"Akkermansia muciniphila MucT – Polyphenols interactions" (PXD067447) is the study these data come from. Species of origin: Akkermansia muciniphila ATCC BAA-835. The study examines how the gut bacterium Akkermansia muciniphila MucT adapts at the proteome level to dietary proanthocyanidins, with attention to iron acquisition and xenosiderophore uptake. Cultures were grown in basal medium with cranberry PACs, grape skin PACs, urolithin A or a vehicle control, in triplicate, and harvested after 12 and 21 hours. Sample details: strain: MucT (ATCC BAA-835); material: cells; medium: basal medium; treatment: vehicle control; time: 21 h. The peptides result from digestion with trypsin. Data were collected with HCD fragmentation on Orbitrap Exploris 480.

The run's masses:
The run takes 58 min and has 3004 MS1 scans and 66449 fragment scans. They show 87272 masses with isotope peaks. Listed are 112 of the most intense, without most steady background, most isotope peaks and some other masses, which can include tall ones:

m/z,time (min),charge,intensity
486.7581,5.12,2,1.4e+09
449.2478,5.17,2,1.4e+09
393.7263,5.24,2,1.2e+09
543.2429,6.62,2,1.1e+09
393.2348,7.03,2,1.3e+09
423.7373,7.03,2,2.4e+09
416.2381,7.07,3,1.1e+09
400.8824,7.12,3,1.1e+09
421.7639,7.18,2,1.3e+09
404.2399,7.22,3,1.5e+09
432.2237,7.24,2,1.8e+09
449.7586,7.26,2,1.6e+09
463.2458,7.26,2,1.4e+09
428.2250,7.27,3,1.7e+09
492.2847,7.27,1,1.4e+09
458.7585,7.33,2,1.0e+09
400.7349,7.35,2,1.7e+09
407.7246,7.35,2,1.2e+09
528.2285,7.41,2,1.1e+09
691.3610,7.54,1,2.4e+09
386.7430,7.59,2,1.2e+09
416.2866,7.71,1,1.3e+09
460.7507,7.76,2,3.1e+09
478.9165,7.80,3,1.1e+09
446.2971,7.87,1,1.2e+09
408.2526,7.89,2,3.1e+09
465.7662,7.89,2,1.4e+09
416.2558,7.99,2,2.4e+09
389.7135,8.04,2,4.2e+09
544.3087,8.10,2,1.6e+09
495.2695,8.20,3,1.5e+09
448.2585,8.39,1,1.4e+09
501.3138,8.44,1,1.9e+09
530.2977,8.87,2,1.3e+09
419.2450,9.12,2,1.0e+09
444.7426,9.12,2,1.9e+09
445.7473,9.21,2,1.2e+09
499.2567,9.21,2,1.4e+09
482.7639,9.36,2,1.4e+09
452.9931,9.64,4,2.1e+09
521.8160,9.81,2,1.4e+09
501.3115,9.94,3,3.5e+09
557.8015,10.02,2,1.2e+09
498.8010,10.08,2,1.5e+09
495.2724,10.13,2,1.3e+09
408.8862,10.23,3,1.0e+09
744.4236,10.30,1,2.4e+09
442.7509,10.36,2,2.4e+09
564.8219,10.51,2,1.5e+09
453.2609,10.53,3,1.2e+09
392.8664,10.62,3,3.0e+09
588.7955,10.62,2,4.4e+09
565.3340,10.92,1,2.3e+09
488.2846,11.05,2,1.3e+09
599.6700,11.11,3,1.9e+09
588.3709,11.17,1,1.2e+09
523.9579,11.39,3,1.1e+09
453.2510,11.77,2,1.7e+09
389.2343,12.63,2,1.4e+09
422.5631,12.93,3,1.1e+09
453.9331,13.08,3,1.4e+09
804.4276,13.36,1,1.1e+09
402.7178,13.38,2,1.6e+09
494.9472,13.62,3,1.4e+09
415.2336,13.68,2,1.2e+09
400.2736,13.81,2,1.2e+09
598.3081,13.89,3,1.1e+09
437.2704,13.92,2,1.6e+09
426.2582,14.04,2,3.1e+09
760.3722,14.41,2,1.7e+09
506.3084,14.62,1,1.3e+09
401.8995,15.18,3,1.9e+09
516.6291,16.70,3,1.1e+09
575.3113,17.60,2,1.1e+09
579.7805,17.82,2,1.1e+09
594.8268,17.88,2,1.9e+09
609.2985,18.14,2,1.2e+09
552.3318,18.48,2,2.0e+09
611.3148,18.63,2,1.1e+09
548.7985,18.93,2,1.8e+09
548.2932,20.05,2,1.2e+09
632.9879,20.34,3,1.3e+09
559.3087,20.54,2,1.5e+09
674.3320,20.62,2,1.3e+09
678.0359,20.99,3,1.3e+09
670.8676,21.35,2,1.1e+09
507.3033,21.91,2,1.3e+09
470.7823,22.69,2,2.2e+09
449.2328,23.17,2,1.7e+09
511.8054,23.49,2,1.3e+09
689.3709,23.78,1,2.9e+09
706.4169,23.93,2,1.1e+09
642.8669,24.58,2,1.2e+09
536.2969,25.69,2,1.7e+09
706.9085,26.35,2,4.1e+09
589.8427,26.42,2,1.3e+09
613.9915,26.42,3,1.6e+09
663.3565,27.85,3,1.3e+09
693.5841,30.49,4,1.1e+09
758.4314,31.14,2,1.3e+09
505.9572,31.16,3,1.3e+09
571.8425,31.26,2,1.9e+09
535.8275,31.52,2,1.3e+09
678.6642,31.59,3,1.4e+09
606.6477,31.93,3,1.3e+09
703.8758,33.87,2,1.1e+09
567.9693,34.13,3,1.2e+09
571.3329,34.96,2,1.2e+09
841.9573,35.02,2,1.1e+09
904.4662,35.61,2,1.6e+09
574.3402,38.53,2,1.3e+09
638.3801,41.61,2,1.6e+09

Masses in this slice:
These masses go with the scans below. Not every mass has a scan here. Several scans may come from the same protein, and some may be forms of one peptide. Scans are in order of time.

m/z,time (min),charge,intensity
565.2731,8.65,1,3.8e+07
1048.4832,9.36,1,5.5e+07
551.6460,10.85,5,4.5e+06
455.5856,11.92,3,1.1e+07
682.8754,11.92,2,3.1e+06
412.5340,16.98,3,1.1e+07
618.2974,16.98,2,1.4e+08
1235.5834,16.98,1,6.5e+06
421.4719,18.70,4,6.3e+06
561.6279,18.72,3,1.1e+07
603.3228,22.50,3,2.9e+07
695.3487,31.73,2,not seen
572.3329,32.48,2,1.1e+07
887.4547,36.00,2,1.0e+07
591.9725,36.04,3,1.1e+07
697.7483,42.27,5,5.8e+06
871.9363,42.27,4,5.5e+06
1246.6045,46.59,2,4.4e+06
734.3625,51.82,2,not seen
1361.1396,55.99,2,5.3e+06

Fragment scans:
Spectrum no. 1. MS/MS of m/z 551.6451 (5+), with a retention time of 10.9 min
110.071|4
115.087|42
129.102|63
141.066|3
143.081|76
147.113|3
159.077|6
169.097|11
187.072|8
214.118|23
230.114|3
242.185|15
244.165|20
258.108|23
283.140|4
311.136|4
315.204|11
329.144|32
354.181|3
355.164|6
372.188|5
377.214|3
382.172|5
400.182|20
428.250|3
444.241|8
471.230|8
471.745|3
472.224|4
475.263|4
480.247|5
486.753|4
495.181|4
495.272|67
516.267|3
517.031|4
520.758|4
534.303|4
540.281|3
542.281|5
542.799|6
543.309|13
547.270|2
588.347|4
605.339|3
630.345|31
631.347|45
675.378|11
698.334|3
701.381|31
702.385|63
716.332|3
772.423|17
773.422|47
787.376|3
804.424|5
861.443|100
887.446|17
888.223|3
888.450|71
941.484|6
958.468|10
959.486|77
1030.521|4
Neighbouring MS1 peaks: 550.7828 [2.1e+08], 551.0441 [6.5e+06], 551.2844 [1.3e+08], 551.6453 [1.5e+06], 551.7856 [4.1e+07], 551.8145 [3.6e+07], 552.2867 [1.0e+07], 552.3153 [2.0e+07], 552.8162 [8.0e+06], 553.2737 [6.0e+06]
Fragment annotation: no ion series assigned
Leading candidate: none found
Part of the spectrum fits: AAADAASVEAPK, charge 2, m/z 550.78; its peaks: 143.081 is b2 | 147.113 is y1 | 214.118 is b3 | 244.165 is y2 | 315.204 is y3 | 329.144 is b4 | 400.182 is b5 | 630.345 is y6 | 701.381 is y7 | 772.423 is y8 | 887.446 is y9

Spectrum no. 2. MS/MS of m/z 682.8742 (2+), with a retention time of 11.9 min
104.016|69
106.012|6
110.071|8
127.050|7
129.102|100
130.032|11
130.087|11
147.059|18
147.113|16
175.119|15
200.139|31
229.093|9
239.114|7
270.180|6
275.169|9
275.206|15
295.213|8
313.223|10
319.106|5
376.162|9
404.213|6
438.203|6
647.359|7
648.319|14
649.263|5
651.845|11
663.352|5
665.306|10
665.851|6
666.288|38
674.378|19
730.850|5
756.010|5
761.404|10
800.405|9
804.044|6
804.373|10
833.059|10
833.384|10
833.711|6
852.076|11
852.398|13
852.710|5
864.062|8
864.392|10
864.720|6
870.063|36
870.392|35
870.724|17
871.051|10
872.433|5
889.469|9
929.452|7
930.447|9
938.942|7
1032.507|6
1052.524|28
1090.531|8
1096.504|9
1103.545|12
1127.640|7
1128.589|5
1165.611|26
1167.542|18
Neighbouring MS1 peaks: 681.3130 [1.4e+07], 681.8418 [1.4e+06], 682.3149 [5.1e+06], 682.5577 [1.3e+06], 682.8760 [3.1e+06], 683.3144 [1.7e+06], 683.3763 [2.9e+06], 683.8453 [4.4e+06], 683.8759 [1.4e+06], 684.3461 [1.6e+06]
Fragment annotation: 129.102 is y1-H2O | 130.087 is y1-NH3 | 147.113 is y1 | 200.139 is b2 | 275.206 is y2 | 295.213 is b3-H2O | 313.223 is b3 | 647.359 is y10++ | 648.319 is y5 | 761.404 is y6 | 872.433 is y7-NH3 | 889.469 is y7 | 1052.524 is y8 | 1090.531 is b9 | 1165.611 is y9
Leading candidate: AKLYQIEEDKK
P(correct): 0.99
Protein: Peptide chain release factor 2 (prfB, A0A2N8II65)

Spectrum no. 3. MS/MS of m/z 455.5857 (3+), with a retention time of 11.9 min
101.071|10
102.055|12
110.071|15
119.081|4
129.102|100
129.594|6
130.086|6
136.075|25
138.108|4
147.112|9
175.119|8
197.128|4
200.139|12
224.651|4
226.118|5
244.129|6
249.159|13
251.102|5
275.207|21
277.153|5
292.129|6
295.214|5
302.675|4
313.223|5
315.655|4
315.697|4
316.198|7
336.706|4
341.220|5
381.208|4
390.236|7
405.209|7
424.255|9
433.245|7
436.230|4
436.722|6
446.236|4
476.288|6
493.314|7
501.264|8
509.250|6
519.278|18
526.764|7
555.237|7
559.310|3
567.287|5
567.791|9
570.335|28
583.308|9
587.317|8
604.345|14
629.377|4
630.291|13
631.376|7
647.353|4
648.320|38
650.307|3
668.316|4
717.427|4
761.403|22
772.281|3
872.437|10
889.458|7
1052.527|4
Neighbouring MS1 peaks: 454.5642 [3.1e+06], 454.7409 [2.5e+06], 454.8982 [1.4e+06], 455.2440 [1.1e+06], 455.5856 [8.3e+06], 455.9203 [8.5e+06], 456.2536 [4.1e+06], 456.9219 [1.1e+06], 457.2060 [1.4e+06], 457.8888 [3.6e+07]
The same neutral mass as scan 2, at another charge and at about the same time. Recurring here: scan 2's b3, y1, y2, y5, y6, y7, y8 and y10++.
Fragment annotation: 101.071 is imm Q | 102.055 is imm E | 129.102 is y1-H2O | 129.594 is y2-NH3++ | 130.086 is y1-NH3 | 136.075 is imm Y | 138.108 is y2++ | 147.112 is y1 | 200.139 is b2 | 244.129 is int DK | 249.159 is int LY-CO | 275.207 is y2 | 277.153 is int LY | 292.129 is int YQ | 295.214 is b3-H2O | 302.675 is b5++ | 313.223 is b3 | 315.655 is y5-H2O++ | 381.208 is y6++ | 390.236 is y3 | 436.230 is y7-H2O++ | 436.722 is y7-NH3++ | 476.288 is b4 | 501.264 is y4-H2O | 519.278 is y4 | 526.764 is y8++ | 583.308 is y9++ | 587.317 is b5-NH3 | 604.345 is b5 | 647.353 is y10++ | 648.320 is y5 | 717.427 is b6 | 761.403 is y6 | 872.437 is y7-NH3 | 889.458 is y7 | 1052.527 is y8
Leading candidate: AKLYQIEEDKK
P(correct): 0.99
Protein: Peptide chain release factor 2 (prfB, A0A2N8II65)

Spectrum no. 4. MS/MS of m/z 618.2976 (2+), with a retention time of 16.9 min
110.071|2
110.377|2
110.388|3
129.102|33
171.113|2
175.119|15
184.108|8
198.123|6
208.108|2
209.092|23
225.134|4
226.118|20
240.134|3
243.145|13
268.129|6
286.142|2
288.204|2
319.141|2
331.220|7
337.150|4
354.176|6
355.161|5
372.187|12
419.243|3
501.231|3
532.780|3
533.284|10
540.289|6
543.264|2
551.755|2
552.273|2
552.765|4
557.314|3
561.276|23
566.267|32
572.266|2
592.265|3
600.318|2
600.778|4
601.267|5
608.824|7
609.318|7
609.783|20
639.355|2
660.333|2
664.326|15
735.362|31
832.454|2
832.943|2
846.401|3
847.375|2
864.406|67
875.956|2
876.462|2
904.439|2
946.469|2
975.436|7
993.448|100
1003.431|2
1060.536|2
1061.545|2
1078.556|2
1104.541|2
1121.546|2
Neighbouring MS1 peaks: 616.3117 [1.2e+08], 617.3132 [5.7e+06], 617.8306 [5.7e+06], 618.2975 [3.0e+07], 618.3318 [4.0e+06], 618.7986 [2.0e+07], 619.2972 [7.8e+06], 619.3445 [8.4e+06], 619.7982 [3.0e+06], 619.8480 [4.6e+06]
Fragment annotation: 175.119 is y1 | 225.134 is b2-H2O | 226.118 is b2-NH3 | 243.145 is b2 | 288.204 is y2 | 354.176 is b3-H2O | 355.161 is b3-NH3 | 372.187 is b3 | 419.243 is y3 | 501.231 is b4 | 533.284 is y4 | 552.273 is y9-H2O++ | 552.765 is y9-NH3++ | 561.276 is y9++ | 572.266 is b5 | 609.783 is p-NH3++ | 664.326 is y5 | 735.362 is y6 | 846.401 is y7-H2O | 847.375 is y7-NH3 | 864.406 is y7 | 975.436 is y8-H2O | 993.448 is y8 | 1121.546 is y9
Leading candidate: NKEEAMNMLR
P(correct): 0.99
Protein: Peptide chain release factor 2 (prfB, A0A2N8II65)

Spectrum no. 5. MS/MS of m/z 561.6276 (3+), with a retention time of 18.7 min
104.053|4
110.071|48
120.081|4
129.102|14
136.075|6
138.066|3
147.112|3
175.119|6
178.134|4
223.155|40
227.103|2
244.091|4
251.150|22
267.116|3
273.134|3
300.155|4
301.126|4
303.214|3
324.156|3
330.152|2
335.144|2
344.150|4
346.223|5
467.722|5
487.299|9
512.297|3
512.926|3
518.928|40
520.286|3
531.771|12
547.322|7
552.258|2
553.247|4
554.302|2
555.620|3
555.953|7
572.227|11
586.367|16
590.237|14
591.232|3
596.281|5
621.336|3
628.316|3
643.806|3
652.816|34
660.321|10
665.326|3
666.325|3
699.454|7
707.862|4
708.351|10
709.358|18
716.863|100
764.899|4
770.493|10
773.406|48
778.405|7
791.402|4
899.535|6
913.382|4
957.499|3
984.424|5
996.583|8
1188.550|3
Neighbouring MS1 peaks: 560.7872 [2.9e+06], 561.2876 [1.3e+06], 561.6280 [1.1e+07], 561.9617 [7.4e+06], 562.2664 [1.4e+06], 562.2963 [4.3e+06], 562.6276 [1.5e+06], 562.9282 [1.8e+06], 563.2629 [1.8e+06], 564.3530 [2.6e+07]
Fragment annotation: 104.053 is imm M | 110.071 is imm H | 129.102 is y1-H2O | 136.075 is imm Y | 147.112 is y1 | 273.134 is a2 | 301.126 is b2 | 324.156 is int PPE | 335.144 is b6-H2O++ | 344.150 is b6++ | 487.299 is y4 | 547.322 is y10++ | 555.620 is p-H2O+++ | 555.953 is p-NH3+++ | 572.227 is b5-H2O | 586.367 is y5 | 590.237 is b5 | 699.454 is y6 | 764.899 is y14-NH3++ | 770.493 is y7 | 773.406 is y14++ | 899.535 is y8 | 913.382 is b8 | 984.424 is b9 | 996.583 is y9
Leading candidate: HYAMSPPEAIVSRPK
P(correct): 0.99
Protein: Uncharacterized protein (Amuc_1455, B2UL04)

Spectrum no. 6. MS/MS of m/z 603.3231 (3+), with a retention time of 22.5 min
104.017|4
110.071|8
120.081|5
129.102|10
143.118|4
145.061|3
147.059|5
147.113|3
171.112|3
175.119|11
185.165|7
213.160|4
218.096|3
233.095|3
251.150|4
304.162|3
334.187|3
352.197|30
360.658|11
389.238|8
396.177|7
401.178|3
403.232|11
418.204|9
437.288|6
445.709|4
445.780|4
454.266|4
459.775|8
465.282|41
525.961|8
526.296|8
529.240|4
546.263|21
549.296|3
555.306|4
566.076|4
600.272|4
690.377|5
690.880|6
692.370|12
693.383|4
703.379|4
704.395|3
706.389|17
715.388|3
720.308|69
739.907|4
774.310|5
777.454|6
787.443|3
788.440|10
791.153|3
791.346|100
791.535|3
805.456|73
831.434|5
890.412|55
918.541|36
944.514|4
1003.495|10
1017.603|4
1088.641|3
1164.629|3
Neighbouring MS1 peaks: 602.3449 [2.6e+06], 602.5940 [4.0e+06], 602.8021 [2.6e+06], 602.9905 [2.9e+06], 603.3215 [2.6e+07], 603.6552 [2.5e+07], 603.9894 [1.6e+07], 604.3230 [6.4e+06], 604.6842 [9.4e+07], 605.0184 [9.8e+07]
Fragment annotation: 110.071 is imm H | 143.118 is int VA-CO | 145.061 is int SG | 171.112 is int VA | 175.119 is y1 | 185.165 is int VI-CO | 213.160 is int VI | 251.150 is int HI | 304.162 is y2 | 334.187 is b3-H2O | 352.197 is b3 | 360.658 is y5++ | 396.177 is y6++ | 401.178 is y3-NH3 | 403.232 is b8++ | 418.204 is y3 | 437.288 is a4 | 445.709 is y7++ | 454.266 is int PSGVI | 459.775 is b9++ | 465.282 is b4 | 529.240 is y4-NH3 | 546.263 is y4 | 706.389 is b7 | 720.308 is y5 | 787.443 is b8-H2O | 791.346 is y6 | 805.456 is b8 | 890.412 is y7 | 918.541 is b9 | 1003.495 is y8 | 1017.603 is b10 | 1088.641 is b11
Leading candidate: ITHIPSGVIVAC(pam)QNER
P(correct): 0.90
Protein: Peptide chain release factor 2 (prfB, A0A2N8II65)

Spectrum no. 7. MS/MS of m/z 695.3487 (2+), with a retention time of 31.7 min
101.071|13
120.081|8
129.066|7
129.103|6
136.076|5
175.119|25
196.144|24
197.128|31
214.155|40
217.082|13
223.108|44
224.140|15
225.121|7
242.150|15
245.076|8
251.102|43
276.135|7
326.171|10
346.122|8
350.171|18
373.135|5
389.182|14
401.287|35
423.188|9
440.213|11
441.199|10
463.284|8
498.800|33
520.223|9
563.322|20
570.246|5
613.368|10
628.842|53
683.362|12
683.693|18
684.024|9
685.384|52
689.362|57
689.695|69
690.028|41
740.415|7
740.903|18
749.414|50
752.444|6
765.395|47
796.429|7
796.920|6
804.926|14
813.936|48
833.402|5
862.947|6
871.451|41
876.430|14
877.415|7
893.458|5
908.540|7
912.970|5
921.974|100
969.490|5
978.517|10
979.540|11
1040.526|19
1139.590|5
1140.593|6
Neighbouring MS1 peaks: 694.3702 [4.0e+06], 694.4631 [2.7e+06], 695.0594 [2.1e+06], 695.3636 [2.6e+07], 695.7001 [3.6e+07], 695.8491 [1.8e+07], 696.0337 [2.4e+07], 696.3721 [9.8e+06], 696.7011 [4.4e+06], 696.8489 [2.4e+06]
Fragment annotation: 101.071 is imm Q | 120.081 is imm F | 129.103 is y1-H2O | 136.076 is imm Y | 223.108 is a2 | 251.102 is b2 | 350.171 is b3 | 765.395 is y6 | 876.430 is y7-NH3 | 893.458 is y7 | 1040.526 is y8 | 1139.590 is y9 | 1140.593 is y9 isotope
Leading candidate: SYVFQPYQMVK
P(correct): 0.90
Protein: Peptide chain release factor 2 (prfB, A0A2N8II65)

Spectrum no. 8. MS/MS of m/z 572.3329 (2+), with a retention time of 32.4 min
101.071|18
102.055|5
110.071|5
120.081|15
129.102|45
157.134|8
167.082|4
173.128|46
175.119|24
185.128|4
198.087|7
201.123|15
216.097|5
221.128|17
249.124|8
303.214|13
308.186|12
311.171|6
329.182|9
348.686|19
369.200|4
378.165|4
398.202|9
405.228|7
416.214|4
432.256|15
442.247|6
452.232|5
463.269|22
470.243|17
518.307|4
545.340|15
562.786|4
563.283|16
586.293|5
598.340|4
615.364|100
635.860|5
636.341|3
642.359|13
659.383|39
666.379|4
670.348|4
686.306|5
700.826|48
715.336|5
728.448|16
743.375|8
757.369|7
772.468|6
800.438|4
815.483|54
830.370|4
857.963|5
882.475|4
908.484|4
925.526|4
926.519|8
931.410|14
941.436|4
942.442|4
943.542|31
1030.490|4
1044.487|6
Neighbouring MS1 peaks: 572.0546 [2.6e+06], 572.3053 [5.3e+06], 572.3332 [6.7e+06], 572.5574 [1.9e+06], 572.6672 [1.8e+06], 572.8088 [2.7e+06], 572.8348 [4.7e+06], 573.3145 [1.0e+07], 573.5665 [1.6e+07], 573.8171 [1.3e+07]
Fragment annotation: 101.071 is imm Q | 173.128 is a2 | 175.119 is y1 | 198.087 is int QS-H2O | 201.123 is b2 | 216.097 is int QS | 308.186 is y5++ | 311.171 is b3-H2O | 329.182 is b3 | 398.202 is b4-H2O | 405.228 is y3 | 416.214 is b4 | 463.269 is y8-H2O++ | 518.307 is y4 | 598.340 is y5-NH3 | 615.364 is y5 | 728.448 is y6 | 815.483 is y7 | 925.526 is y8-H2O | 926.519 is y8-NH3 | 943.542 is y8
Leading candidate: SLQSLPLMVR
P(correct): 0.99
Protein: Uncharacterized protein (Amuc_1455, B2UL04)

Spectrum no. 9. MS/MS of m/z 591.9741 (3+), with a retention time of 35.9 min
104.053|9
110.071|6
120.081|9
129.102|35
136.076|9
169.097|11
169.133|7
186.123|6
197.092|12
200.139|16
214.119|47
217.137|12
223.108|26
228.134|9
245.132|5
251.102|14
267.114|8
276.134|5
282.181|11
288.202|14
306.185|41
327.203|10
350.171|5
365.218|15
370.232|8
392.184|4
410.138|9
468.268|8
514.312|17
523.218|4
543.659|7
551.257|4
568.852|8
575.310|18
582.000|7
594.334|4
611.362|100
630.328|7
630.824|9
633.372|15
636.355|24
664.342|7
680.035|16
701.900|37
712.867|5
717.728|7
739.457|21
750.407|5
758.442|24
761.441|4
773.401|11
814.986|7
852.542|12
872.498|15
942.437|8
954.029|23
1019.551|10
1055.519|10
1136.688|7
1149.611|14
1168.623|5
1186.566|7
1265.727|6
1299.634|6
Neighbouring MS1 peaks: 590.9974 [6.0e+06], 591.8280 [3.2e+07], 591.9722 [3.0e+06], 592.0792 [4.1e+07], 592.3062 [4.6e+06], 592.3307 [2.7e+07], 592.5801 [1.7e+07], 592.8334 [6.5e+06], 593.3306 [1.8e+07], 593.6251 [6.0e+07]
Against scan 7, this peptide measures about 384.22 Da heavier. Recurring here: that scan's b2 and b3. Shifted by that mass: scan 7's y6 to 1149.611 (y9 here).
Fragment annotation: 104.053 is imm M | 120.081 is imm F | 136.076 is imm Y | 223.108 is a2 | 251.102 is b2 | 288.202 is y2 | 350.171 is b3 | 575.310 is y9++ | 630.328 is y10-H2O++ | 630.824 is y10-NH3++ | 712.867 is y11++ | 761.441 is y6 | 1149.611 is y9
Leading candidate: SYVFQPYQMVKDLR
P(correct): 0.90
Protein: Peptide chain release factor 2 (prfB, A0A2N8II65)
Another precursor seems to contribute: VNLMYDILHEGNIIKPPKGGR, charge 4, m/z 591.83; its peaks: 214.119 is b2 | 327.203 is b3 | 514.312 is y5 | 611.362 is y6 | 739.457 is y7 | 852.542 is y8 | 1136.688 is y11 | 1265.727 is y12

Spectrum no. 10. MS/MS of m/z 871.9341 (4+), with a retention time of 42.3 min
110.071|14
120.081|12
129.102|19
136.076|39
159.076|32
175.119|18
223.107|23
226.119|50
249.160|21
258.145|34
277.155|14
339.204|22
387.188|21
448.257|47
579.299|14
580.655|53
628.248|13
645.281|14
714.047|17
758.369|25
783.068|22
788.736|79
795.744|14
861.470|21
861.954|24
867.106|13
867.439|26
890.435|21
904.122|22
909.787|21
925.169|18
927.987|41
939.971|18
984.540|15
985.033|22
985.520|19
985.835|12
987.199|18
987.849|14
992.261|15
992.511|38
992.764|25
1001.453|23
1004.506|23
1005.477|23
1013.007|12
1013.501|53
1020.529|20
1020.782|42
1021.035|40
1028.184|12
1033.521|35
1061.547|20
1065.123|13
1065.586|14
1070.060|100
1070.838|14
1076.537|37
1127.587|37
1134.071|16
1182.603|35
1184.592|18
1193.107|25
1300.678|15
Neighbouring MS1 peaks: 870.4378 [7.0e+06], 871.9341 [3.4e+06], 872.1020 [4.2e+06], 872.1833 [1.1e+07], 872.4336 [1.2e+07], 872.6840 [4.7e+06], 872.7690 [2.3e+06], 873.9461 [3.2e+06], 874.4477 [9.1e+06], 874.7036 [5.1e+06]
Fragment annotation: 110.071 is imm H | 120.081 is imm F | 159.076 is b2 | 175.119 is y1 | 258.145 is b3 | 387.188 is b4 | 580.655 is y14+++ | 628.248 is b7-NH3 | 645.281 is b7 | 758.369 is b8 | 795.744 is y20+++ | 861.470 is y14-H2O++ | 861.954 is y14-NH3++ | 867.106 is y22+++ | 867.439 is p-H2O++++ | 909.787 is y23+++ | 927.987 is y15++ | 984.540 is y16++ | 1001.453 is b10 | 1004.506 is y26+++ | 1033.521 is y27+++ | 1061.547 is y18-NH3++ | 1070.060 is y18++ | 1076.537 is y28+++ | 1127.587 is y19++ | 1184.592 is y20-NH3++ | 1193.107 is y20++
Leading candidate: TGVESGNIQDVMDGNLDPFIEAMLRGHKRER
P(correct): 0.99
Protein: Peptide chain release factor 2 (prfB, A0A2N8II65)

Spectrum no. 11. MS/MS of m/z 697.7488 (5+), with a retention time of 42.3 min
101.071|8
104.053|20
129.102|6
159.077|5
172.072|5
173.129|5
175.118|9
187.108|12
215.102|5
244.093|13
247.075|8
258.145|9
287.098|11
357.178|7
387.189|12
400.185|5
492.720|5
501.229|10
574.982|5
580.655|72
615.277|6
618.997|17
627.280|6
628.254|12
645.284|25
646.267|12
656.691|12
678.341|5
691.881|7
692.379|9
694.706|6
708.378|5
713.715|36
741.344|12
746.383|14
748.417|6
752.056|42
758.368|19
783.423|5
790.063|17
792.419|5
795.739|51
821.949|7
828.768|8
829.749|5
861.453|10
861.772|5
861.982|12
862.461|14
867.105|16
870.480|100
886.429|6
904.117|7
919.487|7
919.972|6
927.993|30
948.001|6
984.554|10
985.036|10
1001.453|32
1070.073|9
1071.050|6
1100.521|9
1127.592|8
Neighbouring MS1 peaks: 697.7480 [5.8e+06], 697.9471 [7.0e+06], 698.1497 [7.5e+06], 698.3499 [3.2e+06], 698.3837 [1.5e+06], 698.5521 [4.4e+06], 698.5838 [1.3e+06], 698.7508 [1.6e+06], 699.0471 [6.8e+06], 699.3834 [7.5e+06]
Same neutral mass as scan 10, in a different charge state and at about the same time. Recurring here: that scan's b10, y1, y14+++, y15++, y18++, y19++, y20+++ and y22+++.
Fragment annotation: 101.071 is imm Q | 104.053 is imm M | 159.077 is b2 | 172.072 is int GN | 175.118 is y1 | 187.108 is int DV-CO | 215.102 is int DV | 244.093 is int QD | 247.075 is int MD | 258.145 is b3 | 287.098 is int DGN | 357.178 is int IQD | 387.189 is b4 | 400.185 is int DGNL | 580.655 is y14+++ | 618.997 is y15+++ | 627.280 is b7-H2O | 628.254 is b7-NH3 | 645.284 is b7 | 656.691 is y16+++ | 691.881 is y11++ | 692.379 is y11++ isotope | 694.706 is y17+++ | 713.715 is y18+++ | 741.344 is b8-NH3 | 748.417 is y12++ | 752.056 is y19+++ | 758.368 is b8 | 795.739 is y20+++ | 821.949 is y13++ | 828.768 is y21+++ | 867.105 is y22+++ | 870.480 is y14++ | 886.429 is b9 | 919.487 is y15-NH3++ | 927.993 is y15++ | 1001.453 is b10 | 1070.073 is y18++ | 1100.521 is b11 | 1127.592 is y19++
Leading candidate: TGVESGNIQDVMDGNLDPFIEAMLRGHKRER
P(correct): 0.99
Protein: Peptide chain release factor 2 (prfB, A0A2N8II65)

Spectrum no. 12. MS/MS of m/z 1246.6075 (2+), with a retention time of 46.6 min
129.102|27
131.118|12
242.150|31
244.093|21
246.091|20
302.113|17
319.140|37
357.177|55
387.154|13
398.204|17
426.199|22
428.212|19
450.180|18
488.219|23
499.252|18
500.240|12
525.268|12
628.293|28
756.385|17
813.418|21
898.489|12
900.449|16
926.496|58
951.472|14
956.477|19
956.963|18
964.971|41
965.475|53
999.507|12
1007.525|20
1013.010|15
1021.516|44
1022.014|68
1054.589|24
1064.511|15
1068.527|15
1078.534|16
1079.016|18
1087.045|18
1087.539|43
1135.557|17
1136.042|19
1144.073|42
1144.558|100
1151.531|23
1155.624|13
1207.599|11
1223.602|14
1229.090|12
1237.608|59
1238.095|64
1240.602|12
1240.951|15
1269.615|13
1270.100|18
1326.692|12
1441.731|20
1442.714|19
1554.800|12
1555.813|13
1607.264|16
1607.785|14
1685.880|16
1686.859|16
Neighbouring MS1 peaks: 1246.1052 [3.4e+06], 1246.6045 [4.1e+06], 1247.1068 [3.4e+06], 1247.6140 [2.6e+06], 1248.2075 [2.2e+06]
Fragment annotation: no ion series assigned
Leading candidate: not identified

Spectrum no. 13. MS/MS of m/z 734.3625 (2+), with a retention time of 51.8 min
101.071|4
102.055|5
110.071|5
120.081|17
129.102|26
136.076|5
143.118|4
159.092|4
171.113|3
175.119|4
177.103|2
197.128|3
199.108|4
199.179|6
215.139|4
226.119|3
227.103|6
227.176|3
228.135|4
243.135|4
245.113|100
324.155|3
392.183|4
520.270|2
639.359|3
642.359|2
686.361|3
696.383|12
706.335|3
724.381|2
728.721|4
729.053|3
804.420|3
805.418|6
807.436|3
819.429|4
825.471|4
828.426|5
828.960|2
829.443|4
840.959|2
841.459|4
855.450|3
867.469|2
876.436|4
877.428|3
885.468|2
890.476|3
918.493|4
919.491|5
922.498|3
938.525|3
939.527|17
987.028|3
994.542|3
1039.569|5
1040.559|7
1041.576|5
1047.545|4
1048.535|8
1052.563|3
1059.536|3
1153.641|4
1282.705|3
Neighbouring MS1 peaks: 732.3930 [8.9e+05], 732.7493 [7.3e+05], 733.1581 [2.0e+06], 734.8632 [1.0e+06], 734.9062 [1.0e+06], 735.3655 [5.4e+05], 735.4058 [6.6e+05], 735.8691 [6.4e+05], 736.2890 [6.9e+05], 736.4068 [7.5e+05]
Fragment annotation: 102.055 is imm E | 120.081 is imm F | 136.076 is imm Y | 159.092 is imm W | 199.179 is a2 | 227.103 is y2-H2O | 227.176 is b2 | 245.113 is y2 | 392.183 is y3 | 876.436 is b8
Leading candidate: LLGEGWYGLSFPE
P(correct): 0.80
Other possibilities: LIGEGWYGLSFPE (0.10)
These differ only by I and L, which have the same mass.
Protein: Uncharacterized protein (Amuc_1455, B2UL04)

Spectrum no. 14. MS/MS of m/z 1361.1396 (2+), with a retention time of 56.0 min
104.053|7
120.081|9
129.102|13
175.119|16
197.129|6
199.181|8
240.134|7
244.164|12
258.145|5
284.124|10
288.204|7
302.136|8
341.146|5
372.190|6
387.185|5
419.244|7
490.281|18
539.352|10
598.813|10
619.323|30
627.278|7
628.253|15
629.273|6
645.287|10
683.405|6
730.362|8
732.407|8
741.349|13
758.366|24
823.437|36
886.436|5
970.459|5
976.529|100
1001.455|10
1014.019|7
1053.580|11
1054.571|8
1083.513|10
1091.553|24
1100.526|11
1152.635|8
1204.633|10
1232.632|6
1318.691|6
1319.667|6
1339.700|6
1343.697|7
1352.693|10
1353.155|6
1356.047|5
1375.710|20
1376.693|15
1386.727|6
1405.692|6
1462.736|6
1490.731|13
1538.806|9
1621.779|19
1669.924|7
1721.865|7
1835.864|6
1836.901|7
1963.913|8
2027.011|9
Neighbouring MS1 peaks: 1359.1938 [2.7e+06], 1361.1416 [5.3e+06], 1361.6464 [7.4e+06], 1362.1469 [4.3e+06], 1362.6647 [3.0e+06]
Against scan 10, the neutral mass is about 763.44 Da lighter. Recurring here: scan 10's b3, b4, b7, b8, b10 and y1.
Fragment annotation: 104.053 is imm M | 120.081 is imm F | 175.119 is y1 | 240.134 is b3-H2O | 258.145 is b3 | 288.204 is y2 | 372.190 is int SGNI | 387.185 is b4 | 419.244 is y3 | 490.281 is y4 | 619.323 is y5 | 627.278 is b7-H2O | 628.253 is b7-NH3 | 645.287 is b7 | 732.407 is y6 | 741.349 is b8-NH3 | 758.366 is b8 | 886.436 is b9 | 976.529 is y8 | 1001.455 is b10 | 1083.513 is b11-NH3 | 1091.553 is y9 | 1100.526 is b11 | 1204.633 is y10 | 1318.691 is y11 | 1375.710 is y12 | 1490.731 is y13 | 1621.779 is y14 | 1835.864 is y16 | 1963.913 is y17
Leading candidate: TGVESGNIQDVMDGNLDPFIEAMLR
P(correct): 0.90
Protein: Peptide chain release factor 2 (prfB, A0A2N8II65)

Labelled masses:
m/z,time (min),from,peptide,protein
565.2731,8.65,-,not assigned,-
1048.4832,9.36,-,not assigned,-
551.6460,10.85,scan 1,not assigned,-
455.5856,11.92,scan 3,AKLYQIEEDKK,prfB
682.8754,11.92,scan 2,AKLYQIEEDKK,prfB
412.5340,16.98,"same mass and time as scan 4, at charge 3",NKEEAMNMLR,prfB
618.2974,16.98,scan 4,NKEEAMNMLR,prfB
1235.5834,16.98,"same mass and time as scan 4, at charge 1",NKEEAMNMLR,prfB
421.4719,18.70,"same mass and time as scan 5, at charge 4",HYAMSPPEAIVSRPK,Uncharacterized protein (B2UL04)
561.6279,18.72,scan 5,HYAMSPPEAIVSRPK,Uncharacterized protein (B2UL04)
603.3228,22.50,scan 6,ITHIPSGVIVAC(pam)QNER,prfB
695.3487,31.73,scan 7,SYVFQPYQMVK,prfB
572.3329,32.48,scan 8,SLQSLPLMVR,Uncharacterized protein (B2UL04)
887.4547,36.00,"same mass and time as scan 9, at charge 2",SYVFQPYQMVKDLR,prfB
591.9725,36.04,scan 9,SYVFQPYQMVKDLR,prfB
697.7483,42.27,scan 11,TGVESGNIQDVMDGNLDPFIEAMLRGHKRER,prfB
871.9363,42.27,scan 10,TGVESGNIQDVMDGNLDPFIEAMLRGHKRER,prfB
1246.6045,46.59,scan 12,not assigned,-
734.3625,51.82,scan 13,LLGEGWYGLSFPE (I or L uncertain),Uncharacterized protein (B2UL04)
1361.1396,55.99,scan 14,TGVESGNIQDVMDGNLDPFIEAMLR,prfB

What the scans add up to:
- Scans 2, 3, 4, 6, 7, 9, 10, 11 and 14: 7 peptides of Peptide chain release factor 2 (prfB, A0A2N8II65). These scans cover residues 261-276, 281-301 and 323-367 of its 367 residues.
- Scans 5, 8 and 13: 3 peptides of Uncharacterized protein (Amuc_1455, B2UL04). These scans cover residues 129-153 and 325-337 of its 337 residues.